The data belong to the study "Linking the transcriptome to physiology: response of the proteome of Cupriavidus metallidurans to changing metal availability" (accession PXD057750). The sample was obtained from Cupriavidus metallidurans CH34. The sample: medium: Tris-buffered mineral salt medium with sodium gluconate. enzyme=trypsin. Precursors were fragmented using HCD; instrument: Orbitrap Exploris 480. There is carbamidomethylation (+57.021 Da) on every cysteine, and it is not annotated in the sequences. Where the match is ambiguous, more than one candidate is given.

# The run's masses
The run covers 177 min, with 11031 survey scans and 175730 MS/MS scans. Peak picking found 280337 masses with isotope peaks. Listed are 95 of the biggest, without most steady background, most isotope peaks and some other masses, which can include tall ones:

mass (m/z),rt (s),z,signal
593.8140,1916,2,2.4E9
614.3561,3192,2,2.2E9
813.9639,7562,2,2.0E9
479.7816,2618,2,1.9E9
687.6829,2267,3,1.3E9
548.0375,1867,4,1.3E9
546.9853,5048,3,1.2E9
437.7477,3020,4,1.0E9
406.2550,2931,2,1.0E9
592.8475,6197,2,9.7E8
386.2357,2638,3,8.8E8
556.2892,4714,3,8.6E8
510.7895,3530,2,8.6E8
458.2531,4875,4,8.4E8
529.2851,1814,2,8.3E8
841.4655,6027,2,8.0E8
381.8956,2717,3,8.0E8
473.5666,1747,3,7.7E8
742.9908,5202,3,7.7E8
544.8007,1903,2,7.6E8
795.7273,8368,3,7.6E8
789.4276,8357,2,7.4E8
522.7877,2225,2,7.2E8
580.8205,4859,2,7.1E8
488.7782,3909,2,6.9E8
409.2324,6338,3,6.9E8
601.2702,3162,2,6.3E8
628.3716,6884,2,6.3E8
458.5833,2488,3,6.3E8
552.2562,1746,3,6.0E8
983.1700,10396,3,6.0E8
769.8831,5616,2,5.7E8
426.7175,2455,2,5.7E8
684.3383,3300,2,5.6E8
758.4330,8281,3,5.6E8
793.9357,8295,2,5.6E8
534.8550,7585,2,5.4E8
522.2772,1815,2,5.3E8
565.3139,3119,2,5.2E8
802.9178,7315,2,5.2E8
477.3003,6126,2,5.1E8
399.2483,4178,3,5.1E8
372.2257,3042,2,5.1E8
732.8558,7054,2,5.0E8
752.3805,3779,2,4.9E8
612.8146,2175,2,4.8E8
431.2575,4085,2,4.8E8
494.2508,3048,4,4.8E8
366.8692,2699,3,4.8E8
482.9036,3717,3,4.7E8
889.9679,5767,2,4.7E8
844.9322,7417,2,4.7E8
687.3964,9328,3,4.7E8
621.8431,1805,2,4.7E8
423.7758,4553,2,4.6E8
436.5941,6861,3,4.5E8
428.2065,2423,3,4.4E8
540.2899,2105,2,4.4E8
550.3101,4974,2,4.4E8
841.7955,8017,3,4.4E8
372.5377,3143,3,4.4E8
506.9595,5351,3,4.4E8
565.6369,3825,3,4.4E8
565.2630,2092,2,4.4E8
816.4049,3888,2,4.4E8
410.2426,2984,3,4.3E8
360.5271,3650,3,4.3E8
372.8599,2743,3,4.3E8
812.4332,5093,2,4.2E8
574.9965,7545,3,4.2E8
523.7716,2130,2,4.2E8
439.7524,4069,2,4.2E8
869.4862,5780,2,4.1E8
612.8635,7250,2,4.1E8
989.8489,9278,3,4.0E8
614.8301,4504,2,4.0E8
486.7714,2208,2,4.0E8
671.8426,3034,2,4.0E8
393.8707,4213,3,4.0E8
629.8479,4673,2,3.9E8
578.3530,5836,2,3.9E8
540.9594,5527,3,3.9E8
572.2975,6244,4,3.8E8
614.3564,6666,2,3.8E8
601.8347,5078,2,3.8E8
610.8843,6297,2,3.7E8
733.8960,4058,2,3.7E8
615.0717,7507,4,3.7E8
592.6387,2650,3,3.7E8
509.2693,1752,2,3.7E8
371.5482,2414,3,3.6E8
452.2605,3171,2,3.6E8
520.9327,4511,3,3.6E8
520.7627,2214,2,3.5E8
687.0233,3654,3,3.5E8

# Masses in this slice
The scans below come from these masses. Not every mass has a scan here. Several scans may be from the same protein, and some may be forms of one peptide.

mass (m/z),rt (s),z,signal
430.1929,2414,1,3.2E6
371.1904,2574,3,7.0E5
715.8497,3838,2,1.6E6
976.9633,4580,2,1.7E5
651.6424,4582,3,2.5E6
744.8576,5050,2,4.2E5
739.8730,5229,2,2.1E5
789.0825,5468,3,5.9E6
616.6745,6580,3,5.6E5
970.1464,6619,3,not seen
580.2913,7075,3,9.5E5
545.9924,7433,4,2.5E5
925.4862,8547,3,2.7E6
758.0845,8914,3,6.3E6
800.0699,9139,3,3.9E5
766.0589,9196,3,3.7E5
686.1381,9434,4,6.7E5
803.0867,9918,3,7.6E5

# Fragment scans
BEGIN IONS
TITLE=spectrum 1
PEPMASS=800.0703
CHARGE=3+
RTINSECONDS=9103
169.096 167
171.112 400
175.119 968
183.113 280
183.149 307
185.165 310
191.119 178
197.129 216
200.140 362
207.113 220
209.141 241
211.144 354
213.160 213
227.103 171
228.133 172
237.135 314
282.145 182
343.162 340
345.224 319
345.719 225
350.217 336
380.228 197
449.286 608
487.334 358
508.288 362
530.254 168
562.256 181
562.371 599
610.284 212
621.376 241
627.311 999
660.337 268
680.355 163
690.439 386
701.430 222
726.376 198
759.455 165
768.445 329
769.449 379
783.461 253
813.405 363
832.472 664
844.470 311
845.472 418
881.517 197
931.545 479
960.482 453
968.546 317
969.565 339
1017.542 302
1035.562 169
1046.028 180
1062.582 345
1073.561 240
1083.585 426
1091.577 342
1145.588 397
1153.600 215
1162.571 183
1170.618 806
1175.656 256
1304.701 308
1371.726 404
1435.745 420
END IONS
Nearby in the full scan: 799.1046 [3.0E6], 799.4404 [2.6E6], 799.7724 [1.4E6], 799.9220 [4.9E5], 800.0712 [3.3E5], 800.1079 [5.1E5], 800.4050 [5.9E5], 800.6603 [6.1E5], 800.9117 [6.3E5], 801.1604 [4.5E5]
Peak identities:
| m/z | ion |
|---|---|
| 175.119 | y1 +R |
| 530.254 | y4 +PEE |
| 627.311 | y5 +P |
| 726.376 | y6 +V |
| 813.405 | y7 +S |
| 960.482 | y8 +F |
| 1073.561 | y9 +I |
| 610.284 | y5-NH3 |
Putative IDs:
* N(deam)GWLTVQADPEIIFSVPPEER - 70%
Protein: UPF0301 protein Rmet_2743 (Rmet_2743, Q1LJR0), if the peptide is right

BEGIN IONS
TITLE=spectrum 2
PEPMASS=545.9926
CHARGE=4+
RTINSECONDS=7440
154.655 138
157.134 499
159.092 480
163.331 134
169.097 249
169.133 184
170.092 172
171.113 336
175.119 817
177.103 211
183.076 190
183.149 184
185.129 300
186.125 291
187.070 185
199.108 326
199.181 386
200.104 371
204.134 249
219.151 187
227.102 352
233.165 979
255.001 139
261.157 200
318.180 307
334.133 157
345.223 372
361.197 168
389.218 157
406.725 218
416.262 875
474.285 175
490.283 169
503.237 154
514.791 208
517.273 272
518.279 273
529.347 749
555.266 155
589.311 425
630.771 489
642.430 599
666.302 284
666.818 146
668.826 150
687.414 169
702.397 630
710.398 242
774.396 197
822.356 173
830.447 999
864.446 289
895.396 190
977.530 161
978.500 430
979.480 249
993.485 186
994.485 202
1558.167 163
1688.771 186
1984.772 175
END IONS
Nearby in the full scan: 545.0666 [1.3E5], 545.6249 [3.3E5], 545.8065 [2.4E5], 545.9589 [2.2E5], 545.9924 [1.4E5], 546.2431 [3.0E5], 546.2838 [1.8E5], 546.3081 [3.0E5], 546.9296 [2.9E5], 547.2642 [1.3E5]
Peak identities: -
Putative IDs: none found
Some peaks fit a peptide that may have been co-isolated: LFQIDLWR (2+, m/z 545.81): y1 175.119, b2 261.157, y2 361.197, b3 389.218, y3 474.285, y4 589.311, y5 702.397, y6 830.447

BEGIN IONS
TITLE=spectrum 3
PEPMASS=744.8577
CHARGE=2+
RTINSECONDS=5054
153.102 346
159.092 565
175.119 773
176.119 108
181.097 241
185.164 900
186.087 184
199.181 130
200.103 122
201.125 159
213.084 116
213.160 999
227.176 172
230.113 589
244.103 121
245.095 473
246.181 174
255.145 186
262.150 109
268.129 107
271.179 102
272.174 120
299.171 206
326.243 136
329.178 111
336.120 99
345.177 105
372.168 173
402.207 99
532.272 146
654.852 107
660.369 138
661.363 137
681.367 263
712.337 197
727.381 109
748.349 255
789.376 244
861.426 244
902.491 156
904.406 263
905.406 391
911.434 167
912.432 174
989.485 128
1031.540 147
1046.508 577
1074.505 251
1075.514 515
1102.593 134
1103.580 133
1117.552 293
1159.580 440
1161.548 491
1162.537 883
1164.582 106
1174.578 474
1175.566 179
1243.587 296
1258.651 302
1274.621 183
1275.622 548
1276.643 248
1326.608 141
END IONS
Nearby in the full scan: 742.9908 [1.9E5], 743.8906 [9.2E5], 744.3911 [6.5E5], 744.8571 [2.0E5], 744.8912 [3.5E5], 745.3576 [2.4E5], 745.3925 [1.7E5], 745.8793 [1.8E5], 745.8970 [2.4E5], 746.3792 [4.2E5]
Peak identities:
| m/z | ion |
|---|---|
| 175.119 | y1 +R |
| 262.150 | y2 +S |
| 748.349 | y6 |
| 861.426 | y7 +L |
| 989.485 | y8 +Q |
| 1046.508 | y9 +G |
| 1117.552 | y10 +A |
| 1174.578 | y11 +G |
| 372.168 | b4 |
| 186.087 | int GAG |
| 299.171 | int GQL |
| 159.092 | imm W |
Putative IDs:
* AGWGAGQLEDELSR - 99%
Protein: UPF0301 protein Rmet_2743 (Rmet_2743, Q1LJR0)

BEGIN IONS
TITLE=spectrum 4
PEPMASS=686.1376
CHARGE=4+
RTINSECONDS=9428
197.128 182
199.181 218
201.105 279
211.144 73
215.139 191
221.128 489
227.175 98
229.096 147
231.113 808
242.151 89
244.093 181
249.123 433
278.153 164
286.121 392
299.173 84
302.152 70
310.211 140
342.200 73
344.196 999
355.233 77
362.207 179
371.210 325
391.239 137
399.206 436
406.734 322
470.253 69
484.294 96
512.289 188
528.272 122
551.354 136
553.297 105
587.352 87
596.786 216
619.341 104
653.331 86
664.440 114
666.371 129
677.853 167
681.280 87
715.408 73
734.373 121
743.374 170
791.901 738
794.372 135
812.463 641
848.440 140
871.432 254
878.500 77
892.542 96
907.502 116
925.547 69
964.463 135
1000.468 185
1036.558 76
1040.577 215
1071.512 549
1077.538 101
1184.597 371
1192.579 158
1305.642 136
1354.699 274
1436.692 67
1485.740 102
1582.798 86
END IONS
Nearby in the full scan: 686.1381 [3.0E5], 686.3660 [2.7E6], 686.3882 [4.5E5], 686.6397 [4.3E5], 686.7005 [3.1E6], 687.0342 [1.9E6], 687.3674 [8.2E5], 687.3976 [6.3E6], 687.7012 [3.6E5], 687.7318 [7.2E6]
Peak identities:
| m/z | ion |
|---|---|
| 878.500 | y7 |
| 242.151 | b3 +GAL |
| 299.173 | b4 +G |
| 715.408 | b14-H2O++ |
Putative IDs:
* GALGLVINRPIDIDMATLFDKIDLK - 60%
Protein: UPF0301 protein Rmet_2743 (Rmet_2743, Q1LJR0), if the peptide is right
Further peaks fit a co-eluting peptide: FTLLPMGLIAEHDLDLMK (3+, m/z 686.37): b2 249.123, y2 278.153, b3 362.207, y3 391.239, y6 734.373, y7 871.432, y9 1071.512, y10 1184.597, y12 1354.699, y13 1485.740, y14 1582.798

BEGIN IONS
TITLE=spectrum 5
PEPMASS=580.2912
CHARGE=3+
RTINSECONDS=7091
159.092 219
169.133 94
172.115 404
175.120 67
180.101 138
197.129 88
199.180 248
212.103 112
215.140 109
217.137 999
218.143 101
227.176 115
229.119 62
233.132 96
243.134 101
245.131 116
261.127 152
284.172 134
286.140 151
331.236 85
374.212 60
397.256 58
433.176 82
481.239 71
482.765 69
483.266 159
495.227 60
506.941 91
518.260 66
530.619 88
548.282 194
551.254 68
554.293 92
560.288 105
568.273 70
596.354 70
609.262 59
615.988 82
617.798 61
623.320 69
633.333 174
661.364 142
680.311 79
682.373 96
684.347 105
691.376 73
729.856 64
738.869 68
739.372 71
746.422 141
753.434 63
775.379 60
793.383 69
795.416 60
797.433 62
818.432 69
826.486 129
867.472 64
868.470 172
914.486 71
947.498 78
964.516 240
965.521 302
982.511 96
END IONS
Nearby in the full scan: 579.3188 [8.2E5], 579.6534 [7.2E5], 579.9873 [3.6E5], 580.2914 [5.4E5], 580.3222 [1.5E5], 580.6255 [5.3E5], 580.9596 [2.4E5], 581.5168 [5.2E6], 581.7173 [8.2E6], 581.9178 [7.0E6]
Peak identities: -
Putative IDs: not identified

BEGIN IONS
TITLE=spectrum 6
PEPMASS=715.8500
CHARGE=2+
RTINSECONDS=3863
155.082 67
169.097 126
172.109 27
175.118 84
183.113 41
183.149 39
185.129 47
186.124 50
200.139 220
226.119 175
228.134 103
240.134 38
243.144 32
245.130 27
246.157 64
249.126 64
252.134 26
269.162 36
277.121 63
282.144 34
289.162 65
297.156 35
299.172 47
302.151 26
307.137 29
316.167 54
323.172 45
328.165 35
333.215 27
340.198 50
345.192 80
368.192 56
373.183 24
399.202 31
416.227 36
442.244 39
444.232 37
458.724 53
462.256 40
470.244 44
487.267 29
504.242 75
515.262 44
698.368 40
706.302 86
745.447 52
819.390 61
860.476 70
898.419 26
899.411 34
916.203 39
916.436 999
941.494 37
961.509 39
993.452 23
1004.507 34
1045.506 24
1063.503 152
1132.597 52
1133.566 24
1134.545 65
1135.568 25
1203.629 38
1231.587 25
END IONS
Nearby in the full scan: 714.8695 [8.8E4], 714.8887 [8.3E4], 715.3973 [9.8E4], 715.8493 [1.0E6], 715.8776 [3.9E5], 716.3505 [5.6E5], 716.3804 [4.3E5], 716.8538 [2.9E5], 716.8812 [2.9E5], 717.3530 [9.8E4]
Peak identities:
| m/z | ion |
|---|---|
| 175.118 | y1 +R |
| 246.157 | y2 +A |
| 504.242 | y4 +EE |
| 706.302 | y6 +SD |
| 819.390 | y7 +I |
| 916.436 | y8 +P |
| 458.724 | y8++ |
| 1063.503 | y9 +F |
| 1134.545 | y10 +A |
| 1231.587 | y11 +P |
| 297.156 | b4 |
| 368.192 | b5 +A |
| 515.262 | b6 +F |
| 898.419 | y8-H2O |
| 899.411 | y8-NH3 |
| 1045.506 | y9-H2O |
| 172.109 | a3 |
| 269.162 | a4 |
| 340.198 | a5 |
| 487.267 | a6 |
| 155.082 | int GP |
| 169.097 | int PA |
| 226.119 | int AGP |
| 245.130 | int FP |
| 316.167 | int PAF |
Putative IDs:
* AAGPAFPISDEEAR - 99%
Protein: Aldolase class 2 protein (Rmet_0807, Q1LQ83)

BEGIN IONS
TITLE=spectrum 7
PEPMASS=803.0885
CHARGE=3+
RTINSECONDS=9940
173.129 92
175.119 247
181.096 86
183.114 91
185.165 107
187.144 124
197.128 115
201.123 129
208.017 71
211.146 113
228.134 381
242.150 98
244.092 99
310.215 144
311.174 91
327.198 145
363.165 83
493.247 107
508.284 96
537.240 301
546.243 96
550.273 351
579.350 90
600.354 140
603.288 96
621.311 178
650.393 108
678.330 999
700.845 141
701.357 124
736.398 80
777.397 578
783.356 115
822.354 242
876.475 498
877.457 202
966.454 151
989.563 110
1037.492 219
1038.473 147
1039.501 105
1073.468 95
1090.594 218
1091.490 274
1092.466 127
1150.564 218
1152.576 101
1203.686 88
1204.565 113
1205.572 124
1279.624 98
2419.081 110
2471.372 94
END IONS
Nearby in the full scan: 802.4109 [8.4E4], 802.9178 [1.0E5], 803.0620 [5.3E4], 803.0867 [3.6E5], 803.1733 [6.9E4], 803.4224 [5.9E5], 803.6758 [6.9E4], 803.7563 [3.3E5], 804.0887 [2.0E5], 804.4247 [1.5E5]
Peak identities:
| m/z | ion |
|---|---|
| 175.119 | y1 +R |
| 493.247 | y5 |
| 550.273 | y6 +G |
| 621.311 | y7 +A |
| 678.330 | y8 +G |
| 777.397 | y9 +V |
| 876.475 | y10 +V |
| 989.563 | y11 +L |
| 1090.594 | y12 +T |
| 1203.686 | y13 +I |
| 363.165 | b3 +FTN |
| 822.354 | b7 |
| 1091.490 | b10 +PTA |
| 1204.565 | b11 +I |
| 1073.468 | b10-H2O |
| 228.134 | int VGA |
| 244.092 | int NE |
| 1205.572 | b11 M+1 |
Putative IDs:
* FTNECVAPTAIITLVVGAGGGFGR - 99%
Protein: Gluconaat transporter (gntT, Q1LDZ0)

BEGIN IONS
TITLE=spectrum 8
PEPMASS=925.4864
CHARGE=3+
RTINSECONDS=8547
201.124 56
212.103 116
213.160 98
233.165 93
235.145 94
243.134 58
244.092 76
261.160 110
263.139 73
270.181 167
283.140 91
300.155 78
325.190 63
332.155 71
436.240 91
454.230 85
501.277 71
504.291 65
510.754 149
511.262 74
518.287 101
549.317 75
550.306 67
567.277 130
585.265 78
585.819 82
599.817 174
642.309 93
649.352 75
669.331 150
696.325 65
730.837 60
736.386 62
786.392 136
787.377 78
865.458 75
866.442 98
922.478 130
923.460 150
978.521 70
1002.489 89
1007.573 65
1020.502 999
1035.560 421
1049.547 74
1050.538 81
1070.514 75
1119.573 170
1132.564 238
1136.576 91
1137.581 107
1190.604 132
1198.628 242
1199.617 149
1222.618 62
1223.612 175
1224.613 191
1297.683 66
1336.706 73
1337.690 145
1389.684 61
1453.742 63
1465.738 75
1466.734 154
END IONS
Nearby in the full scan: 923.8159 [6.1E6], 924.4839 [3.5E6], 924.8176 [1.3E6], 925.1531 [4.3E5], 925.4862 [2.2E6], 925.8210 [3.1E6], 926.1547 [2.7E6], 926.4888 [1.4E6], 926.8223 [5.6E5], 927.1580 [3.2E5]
Peak identities:
| m/z | ion |
|---|---|
| 436.240 | y4 |
| 567.277 | y5 +M |
| 696.325 | y6 +E |
| 866.442 | y8 +GL |
| 923.460 | y9 +G |
| 1020.502 | y10 +P |
| 510.754 | y10++ |
| 1119.573 | y11 +V |
| 1190.604 | y12 +A |
| 669.331 | b6 |
| 865.458 | b8 +PV |
| 922.478 | b9 +G |
| 1035.560 | b10 +I |
| 518.287 | b10++ |
| 1198.628 | b11 +Y |
| 599.817 | b11++ |
| 1297.683 | b12 +V |
| 649.352 | b12++ |
| 736.386 | b14++ +SS |
| 1002.489 | y10-H2O |
| 1453.742 | b14-H2O |
| 1007.573 | a10 |
| 201.124 | int SL |
| 212.103 | int PGG |
| 213.160 | int VL |
| 235.145 | int YV-CO |
| 243.134 | int LE |
| 263.139 | int YV |
| 270.181 | int VGI |
| 300.155 | int GLE |
| 325.190 | int AVPG |
| 454.230 | int PGGLE |
Putative IDs:
* GFVLHDPVGIYVSSLAVPGGLEMTTSK - 99%
Protein: UPF0301 protein Rmet_2743 (Rmet_2743, Q1LJR0)

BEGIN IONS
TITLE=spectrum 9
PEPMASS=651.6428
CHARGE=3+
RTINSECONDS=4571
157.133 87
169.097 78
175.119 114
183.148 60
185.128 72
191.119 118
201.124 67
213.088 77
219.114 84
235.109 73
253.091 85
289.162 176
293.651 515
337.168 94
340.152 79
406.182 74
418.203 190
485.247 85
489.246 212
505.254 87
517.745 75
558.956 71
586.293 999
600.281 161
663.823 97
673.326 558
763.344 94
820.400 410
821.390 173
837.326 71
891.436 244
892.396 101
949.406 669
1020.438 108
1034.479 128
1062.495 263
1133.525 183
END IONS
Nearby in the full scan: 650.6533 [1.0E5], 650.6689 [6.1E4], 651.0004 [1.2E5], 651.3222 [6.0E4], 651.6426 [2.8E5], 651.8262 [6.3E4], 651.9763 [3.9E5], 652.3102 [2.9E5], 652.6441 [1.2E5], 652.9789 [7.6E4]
Peak identities:
| m/z | ion |
|---|---|
| 175.119 | y1 +R |
| 289.162 | y3 +GG |
| 418.203 | y4 +E |
| 489.246 | y5 +A |
| 586.293 | y6 +P |
| 293.651 | y6++ |
| 673.326 | y7 +S |
| 337.168 | y7++ |
| 820.400 | y8 +F |
| 891.436 | y9 +A |
| 185.128 | b2 +IA |
| 485.247 | b4 +YH |
| 600.281 | b5 +D |
| 763.344 | b6 +Y |
| 892.396 | b7 +E |
| 949.406 | b8 +G |
| 1062.495 | b9 +L |
| 1133.525 | b10 +A |
| 157.133 | a2 |
| 169.097 | int PA |
| 191.119 | int AF-CO |
| 219.114 | int AF |
| 235.109 | int AY |
| 253.091 | int HD |
Putative IDs:
* IAYHDYEGLAFSPAEGGR - 99%
Protein: Aldolase class 2 protein (Rmet_0807, Q1LQ83)

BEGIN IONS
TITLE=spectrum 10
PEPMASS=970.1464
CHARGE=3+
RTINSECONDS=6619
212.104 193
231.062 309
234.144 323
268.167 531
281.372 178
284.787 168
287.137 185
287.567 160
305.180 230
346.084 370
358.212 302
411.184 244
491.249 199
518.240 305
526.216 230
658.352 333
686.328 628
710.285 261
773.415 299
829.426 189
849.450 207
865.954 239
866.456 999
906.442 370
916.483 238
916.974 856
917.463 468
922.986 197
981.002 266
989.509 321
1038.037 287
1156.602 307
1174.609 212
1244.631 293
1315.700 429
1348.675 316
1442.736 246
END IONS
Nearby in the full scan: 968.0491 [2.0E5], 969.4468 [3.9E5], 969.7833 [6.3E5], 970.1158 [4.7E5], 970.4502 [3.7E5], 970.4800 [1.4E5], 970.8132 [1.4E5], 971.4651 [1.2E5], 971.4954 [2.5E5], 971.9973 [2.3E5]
Peak identities: -
Putative IDs: unassigned

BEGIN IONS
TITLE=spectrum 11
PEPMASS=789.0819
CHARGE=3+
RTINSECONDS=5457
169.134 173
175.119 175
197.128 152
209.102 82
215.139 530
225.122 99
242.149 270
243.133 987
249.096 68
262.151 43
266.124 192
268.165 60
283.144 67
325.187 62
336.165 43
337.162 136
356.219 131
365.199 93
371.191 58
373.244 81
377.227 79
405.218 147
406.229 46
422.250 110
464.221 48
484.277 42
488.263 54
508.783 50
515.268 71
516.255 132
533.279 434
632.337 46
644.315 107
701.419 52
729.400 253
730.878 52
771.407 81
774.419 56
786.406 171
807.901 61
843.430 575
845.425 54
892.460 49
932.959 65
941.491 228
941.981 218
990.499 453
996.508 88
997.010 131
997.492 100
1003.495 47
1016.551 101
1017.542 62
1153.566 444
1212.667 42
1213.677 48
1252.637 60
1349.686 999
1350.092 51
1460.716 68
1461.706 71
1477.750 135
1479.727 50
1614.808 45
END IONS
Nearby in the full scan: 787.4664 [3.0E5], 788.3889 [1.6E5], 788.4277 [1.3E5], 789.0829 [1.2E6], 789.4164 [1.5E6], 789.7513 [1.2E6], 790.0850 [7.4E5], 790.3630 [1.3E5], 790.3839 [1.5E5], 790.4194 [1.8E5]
Peak identities:
| m/z | ion |
|---|---|
| 175.119 | y1 +R |
| 632.337 | y5 |
| 729.400 | y6 +P |
| 365.199 | y6++ |
| 786.406 | y7 +G |
| 843.430 | y8 +G |
| 990.499 | y9 +F |
| 1153.566 | y10 +Y |
| 1252.637 | y11 +V |
| 1349.686 | y12 +P |
| 1477.750 | y13 +Q |
| 1614.808 | y14 +H |
| 807.901 | y14++ |
| 941.491 | y17++ +PVA |
| 243.133 | b2 +LE |
| 356.219 | b3 +I |
| 484.277 | b4 +Q |
| 1016.551 | b9 |
| 508.783 | b9++ |
| 1212.667 | b11 +PV |
| 515.268 | y4-H2O |
| 1460.716 | y13-NH3 |
| 932.959 | y17-NH3++ |
| 996.508 | y18-H2O++ |
| 997.010 | y18-NH3++ |
| 225.122 | b2-H2O |
| 215.139 | a2 |
| 169.134 | int PV-CO |
| 197.128 | int PV |
| 209.102 | int AH |
| 242.149 | int IQ |
| 266.124 | int HQ |
| 268.165 | int PVA |
| 325.187 | int QPV |
| 337.162 | int AHQ |
| 371.191 | int EIQ |
| 1213.677 | b11 M+1 |
Putative IDs:
* LEIQPVAHQPVYFGGPVQTER - 99%
Protein: UPF0301 protein Rmet_2743 (Rmet_2743, Q1LJR0)

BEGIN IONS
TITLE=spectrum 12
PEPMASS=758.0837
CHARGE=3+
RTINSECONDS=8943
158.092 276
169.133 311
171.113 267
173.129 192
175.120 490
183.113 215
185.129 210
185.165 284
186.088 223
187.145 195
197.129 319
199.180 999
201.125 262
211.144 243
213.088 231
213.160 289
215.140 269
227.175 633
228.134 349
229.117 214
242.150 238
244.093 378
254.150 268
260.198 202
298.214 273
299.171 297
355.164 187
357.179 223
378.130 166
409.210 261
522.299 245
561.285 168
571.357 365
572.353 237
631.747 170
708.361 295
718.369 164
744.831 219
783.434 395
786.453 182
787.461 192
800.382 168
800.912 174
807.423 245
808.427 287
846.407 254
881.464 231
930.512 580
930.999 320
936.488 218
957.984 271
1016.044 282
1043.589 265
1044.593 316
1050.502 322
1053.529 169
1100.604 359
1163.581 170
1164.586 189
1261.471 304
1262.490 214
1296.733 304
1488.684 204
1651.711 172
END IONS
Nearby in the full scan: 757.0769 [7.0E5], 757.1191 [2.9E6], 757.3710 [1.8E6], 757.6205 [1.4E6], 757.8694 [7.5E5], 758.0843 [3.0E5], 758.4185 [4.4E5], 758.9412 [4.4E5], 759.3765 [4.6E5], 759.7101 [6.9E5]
Peak identities:
| m/z | ion |
|---|---|
| 409.210 | y3 +FDK |
| 1053.529 | y9 |
| 881.464 | y15++ |
| 930.999 | y16++ +V |
| 1016.044 | y18++ +GL |
| 242.150 | b3 +GAL |
| 299.171 | b4 +G |
Putative IDs:
* GALGLVINRPIDIDMATLFDK - 90%
Protein: UPF0301 protein Rmet_2743 (Rmet_2743, Q1LJR0)
Further peaks fit a co-eluting peptide: LLAAGSEMSHASESDYVIINEVFDDALK (4+, m/z 756.87): b2 227.175, y2 260.198, b3 298.214, y5 561.285, y6 708.361, y7 807.423

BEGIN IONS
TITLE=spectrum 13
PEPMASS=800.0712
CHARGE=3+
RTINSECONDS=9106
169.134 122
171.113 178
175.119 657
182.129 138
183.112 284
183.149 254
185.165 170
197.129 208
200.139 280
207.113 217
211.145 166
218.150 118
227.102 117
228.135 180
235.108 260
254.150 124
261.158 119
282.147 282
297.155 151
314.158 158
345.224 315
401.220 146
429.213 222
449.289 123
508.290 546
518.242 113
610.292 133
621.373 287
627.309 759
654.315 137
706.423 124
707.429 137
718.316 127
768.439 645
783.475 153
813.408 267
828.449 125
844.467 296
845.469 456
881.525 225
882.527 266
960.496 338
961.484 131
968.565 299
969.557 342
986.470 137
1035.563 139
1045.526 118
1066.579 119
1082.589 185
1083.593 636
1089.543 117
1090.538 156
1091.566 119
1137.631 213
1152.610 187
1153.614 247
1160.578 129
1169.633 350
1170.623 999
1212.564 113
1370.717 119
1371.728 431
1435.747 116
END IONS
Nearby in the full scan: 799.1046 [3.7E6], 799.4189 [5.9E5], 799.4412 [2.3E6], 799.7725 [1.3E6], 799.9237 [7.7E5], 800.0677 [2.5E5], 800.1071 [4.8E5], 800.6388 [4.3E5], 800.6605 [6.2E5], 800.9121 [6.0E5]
Peak identities:
| m/z | ion |
|---|---|
| 175.119 | y1 +R |
| 627.309 | y5 |
| 314.158 | y5++ |
| 813.408 | y7 +SV |
Putative IDs:
* N(deam)GWLTVQADPEIIFSVPPEER - 65%
Protein: UPF0301 protein Rmet_2743 (Rmet_2743, Q1LJR0), if the peptide is right

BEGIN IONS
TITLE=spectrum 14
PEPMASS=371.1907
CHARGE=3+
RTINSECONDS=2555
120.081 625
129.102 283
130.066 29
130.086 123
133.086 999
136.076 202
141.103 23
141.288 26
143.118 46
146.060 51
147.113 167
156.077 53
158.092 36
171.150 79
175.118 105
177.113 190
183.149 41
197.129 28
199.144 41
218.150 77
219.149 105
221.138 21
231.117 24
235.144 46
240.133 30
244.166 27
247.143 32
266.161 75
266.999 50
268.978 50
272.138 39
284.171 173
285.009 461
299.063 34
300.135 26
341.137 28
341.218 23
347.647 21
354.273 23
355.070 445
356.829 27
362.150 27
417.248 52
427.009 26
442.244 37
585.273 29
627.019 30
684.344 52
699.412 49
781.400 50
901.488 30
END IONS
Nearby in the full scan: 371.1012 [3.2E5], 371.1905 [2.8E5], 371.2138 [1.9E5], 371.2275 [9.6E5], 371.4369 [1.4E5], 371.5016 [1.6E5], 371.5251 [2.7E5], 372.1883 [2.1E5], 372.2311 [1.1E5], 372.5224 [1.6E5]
Peak identities: -
Putative IDs: unknown

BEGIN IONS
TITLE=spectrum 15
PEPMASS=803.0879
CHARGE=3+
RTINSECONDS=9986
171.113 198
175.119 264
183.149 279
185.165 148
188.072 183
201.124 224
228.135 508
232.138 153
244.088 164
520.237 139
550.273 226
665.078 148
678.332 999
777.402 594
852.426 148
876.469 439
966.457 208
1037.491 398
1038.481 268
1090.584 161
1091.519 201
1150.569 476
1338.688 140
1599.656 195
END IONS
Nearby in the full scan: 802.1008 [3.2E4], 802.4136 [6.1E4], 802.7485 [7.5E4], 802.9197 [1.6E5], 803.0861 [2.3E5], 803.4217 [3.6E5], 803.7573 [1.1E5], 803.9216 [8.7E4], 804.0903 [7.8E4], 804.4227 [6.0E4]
The same precursor as scan 7. The peaks in common include scan 7's y1, y6, y8, y9 and y10.
Peak identities:
| m/z | ion |
|---|---|
| 175.119 | y1 +R |
| 232.138 | y2 +G |
| 550.273 | y6 |
| 678.332 | y8 +GA |
| 777.402 | y9 +V |
| 876.469 | y10 +V |
| 171.113 | int VA |
| 228.135 | int VGA |
Putative IDs:
* FTNECVAPTAIITLVVGAGGGFGR - 90%
Protein: Gluconaat transporter (gntT, Q1LDZ0)

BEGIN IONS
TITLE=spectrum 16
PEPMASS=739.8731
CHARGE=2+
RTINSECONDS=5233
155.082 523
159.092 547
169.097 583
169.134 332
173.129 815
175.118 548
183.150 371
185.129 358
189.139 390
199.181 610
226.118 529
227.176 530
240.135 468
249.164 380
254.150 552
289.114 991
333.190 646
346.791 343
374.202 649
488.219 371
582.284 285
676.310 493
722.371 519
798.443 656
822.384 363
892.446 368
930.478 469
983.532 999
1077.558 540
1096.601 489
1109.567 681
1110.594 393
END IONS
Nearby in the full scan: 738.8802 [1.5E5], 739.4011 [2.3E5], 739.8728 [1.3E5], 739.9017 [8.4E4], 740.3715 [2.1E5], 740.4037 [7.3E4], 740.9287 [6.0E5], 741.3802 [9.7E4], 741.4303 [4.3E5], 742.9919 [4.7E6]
Peak identities: -
Putative IDs: no confident match

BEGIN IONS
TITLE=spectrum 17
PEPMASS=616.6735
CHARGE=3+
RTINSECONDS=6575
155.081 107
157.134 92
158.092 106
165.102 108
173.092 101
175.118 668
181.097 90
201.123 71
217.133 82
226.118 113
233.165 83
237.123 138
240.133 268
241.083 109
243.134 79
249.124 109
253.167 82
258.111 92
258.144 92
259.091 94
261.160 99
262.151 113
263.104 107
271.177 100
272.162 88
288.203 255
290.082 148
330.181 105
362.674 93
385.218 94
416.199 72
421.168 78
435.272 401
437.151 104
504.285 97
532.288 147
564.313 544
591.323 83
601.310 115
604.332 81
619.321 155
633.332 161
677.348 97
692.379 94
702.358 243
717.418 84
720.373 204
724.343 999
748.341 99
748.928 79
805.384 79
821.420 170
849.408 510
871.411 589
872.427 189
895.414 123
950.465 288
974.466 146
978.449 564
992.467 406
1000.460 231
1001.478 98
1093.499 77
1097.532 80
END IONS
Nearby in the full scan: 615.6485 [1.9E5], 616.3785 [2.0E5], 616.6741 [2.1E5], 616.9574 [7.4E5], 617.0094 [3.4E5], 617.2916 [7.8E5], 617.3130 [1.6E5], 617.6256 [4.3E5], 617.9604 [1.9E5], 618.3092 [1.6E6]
Peak identities: -
Putative IDs: none found
Some peaks fit a peptide that may have been co-isolated: LRDFSTEEFCEFLR (3+, m/z 616.96): y1 175.118, y2 288.203, b3 385.218, y3 435.272, b4 532.288, y4 564.313, b5 619.321, b6 720.373, y5 724.343, b7 849.408, y6 871.411, b8 978.449, y7 1000.460

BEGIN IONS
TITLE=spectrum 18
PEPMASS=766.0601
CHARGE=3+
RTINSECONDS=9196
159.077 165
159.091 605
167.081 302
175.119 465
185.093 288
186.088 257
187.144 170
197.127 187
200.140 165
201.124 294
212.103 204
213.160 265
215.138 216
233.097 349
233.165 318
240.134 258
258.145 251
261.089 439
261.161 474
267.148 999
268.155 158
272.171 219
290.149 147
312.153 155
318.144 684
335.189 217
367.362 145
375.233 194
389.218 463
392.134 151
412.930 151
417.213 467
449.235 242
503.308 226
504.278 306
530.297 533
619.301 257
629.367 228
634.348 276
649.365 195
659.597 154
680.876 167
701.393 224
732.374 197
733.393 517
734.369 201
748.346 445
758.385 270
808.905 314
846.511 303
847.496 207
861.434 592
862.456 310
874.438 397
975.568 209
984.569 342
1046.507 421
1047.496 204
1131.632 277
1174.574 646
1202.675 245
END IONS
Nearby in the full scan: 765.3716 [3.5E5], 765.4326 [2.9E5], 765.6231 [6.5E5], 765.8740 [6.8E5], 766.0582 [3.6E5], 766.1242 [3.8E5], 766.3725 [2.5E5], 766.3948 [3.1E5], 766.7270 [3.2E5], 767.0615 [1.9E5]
Against scan 3, this peptide measures about 807.46 Da heavier. Recurring here: scan 3's y1, y6, y7, y9 and y11.
Peak identities:
| m/z | ion |
|---|---|
| 175.119 | y1 +R |
| 375.233 | y3 +LS |
| 504.278 | y4 +E |
| 619.301 | y5 +D |
| 748.346 | y6 +E |
| 861.434 | y7 +L |
| 1046.507 | y9 +GQ |
| 1174.574 | y11 +GA |
| 261.161 | b2 +FL |
| 233.165 | a2 |
| 186.088 | int GAG |
| 159.091 | imm W |
Putative IDs:
* FLLTLGYAGWGAGQLEDELSR - 90%
Protein: UPF0301 protein Rmet_2743 (Rmet_2743, Q1LJR0)

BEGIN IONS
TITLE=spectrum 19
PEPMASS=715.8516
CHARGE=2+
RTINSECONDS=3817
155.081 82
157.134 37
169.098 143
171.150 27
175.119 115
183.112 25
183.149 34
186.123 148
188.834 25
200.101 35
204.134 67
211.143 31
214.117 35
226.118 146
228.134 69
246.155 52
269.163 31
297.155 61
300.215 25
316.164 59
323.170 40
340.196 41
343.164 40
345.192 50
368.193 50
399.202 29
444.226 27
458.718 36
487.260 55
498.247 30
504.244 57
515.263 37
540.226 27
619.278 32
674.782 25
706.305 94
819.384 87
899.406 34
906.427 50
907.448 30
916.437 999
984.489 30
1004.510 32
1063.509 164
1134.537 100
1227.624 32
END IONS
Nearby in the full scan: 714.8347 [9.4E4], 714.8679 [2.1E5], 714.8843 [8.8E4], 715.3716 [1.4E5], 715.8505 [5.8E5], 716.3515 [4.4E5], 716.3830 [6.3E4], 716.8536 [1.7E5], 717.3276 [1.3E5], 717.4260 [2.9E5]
The same precursor as scan 6. Recurring here: scan 6's y2, y4, y6, y7, y8, y8++, y9 and y10.
Peak identities:
| m/z | ion |
|---|---|
| 175.119 | y1 +R |
| 246.155 | y2 +A |
| 504.244 | y4 +EE |
| 619.278 | y5 +D |
| 706.305 | y6 +S |
| 819.384 | y7 +I |
| 916.437 | y8 +P |
| 458.718 | y8++ |
| 1063.509 | y9 +F |
| 1134.537 | y10 +A |
| 200.101 | b3 +AAG |
| 297.155 | b4 +P |
| 368.193 | b5 +A |
| 515.263 | b6 +F |
| 899.406 | y8-NH3 |
| 269.163 | a4 |
| 340.196 | a5 |
| 155.081 | int GP |
| 169.098 | int PA |
| 183.149 | int PI-CO |
| 211.143 | int PI |
| 226.118 | int AGP |
| 316.164 | int PAF |
Putative IDs:
* AAGPAFPISDEEAR - 99%
Protein: Aldolase class 2 protein (Rmet_0807, Q1LQ83)

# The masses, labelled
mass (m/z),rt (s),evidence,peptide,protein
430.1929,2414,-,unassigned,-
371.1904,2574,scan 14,unassigned,-
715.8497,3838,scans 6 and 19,AAGPAFPISDEEAR,Aldolase class 2 protein (Q1LQ83)
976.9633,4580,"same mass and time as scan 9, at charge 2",IAYHDYEGLAFSPAEGGR,Aldolase class 2 protein (Q1LQ83)
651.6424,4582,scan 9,IAYHDYEGLAFSPAEGGR,Aldolase class 2 protein (Q1LQ83)
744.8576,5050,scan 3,AGWGAGQLEDELSR,Rmet_2743
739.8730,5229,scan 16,unassigned,-
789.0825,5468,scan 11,LEIQPVAHQPVYFGGPVQTER,Rmet_2743
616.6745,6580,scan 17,unassigned,-
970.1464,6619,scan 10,unassigned,-
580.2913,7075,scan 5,unassigned,-
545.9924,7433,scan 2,unassigned,-
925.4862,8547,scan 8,GFVLHDPVGIYVSSLAVPGGLEMTTSK,Rmet_2743
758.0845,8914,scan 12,GALGLVINRPIDIDMATLFDK,Rmet_2743
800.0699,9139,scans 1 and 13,N(deam)GWLTVQADPEIIFSVPPEER (uncertain),"Rmet_2743, if the peptide is right"
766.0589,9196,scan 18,FLLTLGYAGWGAGQLEDELSR,Rmet_2743
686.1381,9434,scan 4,GALGLVINRPIDIDMATLFDKIDLK (uncertain),"Rmet_2743, if the peptide is right"
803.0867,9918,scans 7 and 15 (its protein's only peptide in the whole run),FTNECVAPTAIITLVVGAGGGFGR,gntT (rests on one peptide)

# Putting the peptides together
- Scans 3, 8, 11, 12 and 18: 5 peptides of UPF0301 protein Rmet_2743 (Rmet_2743, Q1LJR0). These scans cover residues 40-60, 65-112 and 127-147 of its 190 residues. Scans 1, 4 and 13 may belong here too.
- Scans 6, 9 and 19: 2 peptides of Aldolase class 2 protein (Rmet_0807, Q1LQ83). These scans cover residues 10-23 and 146-163 of its 257 residues.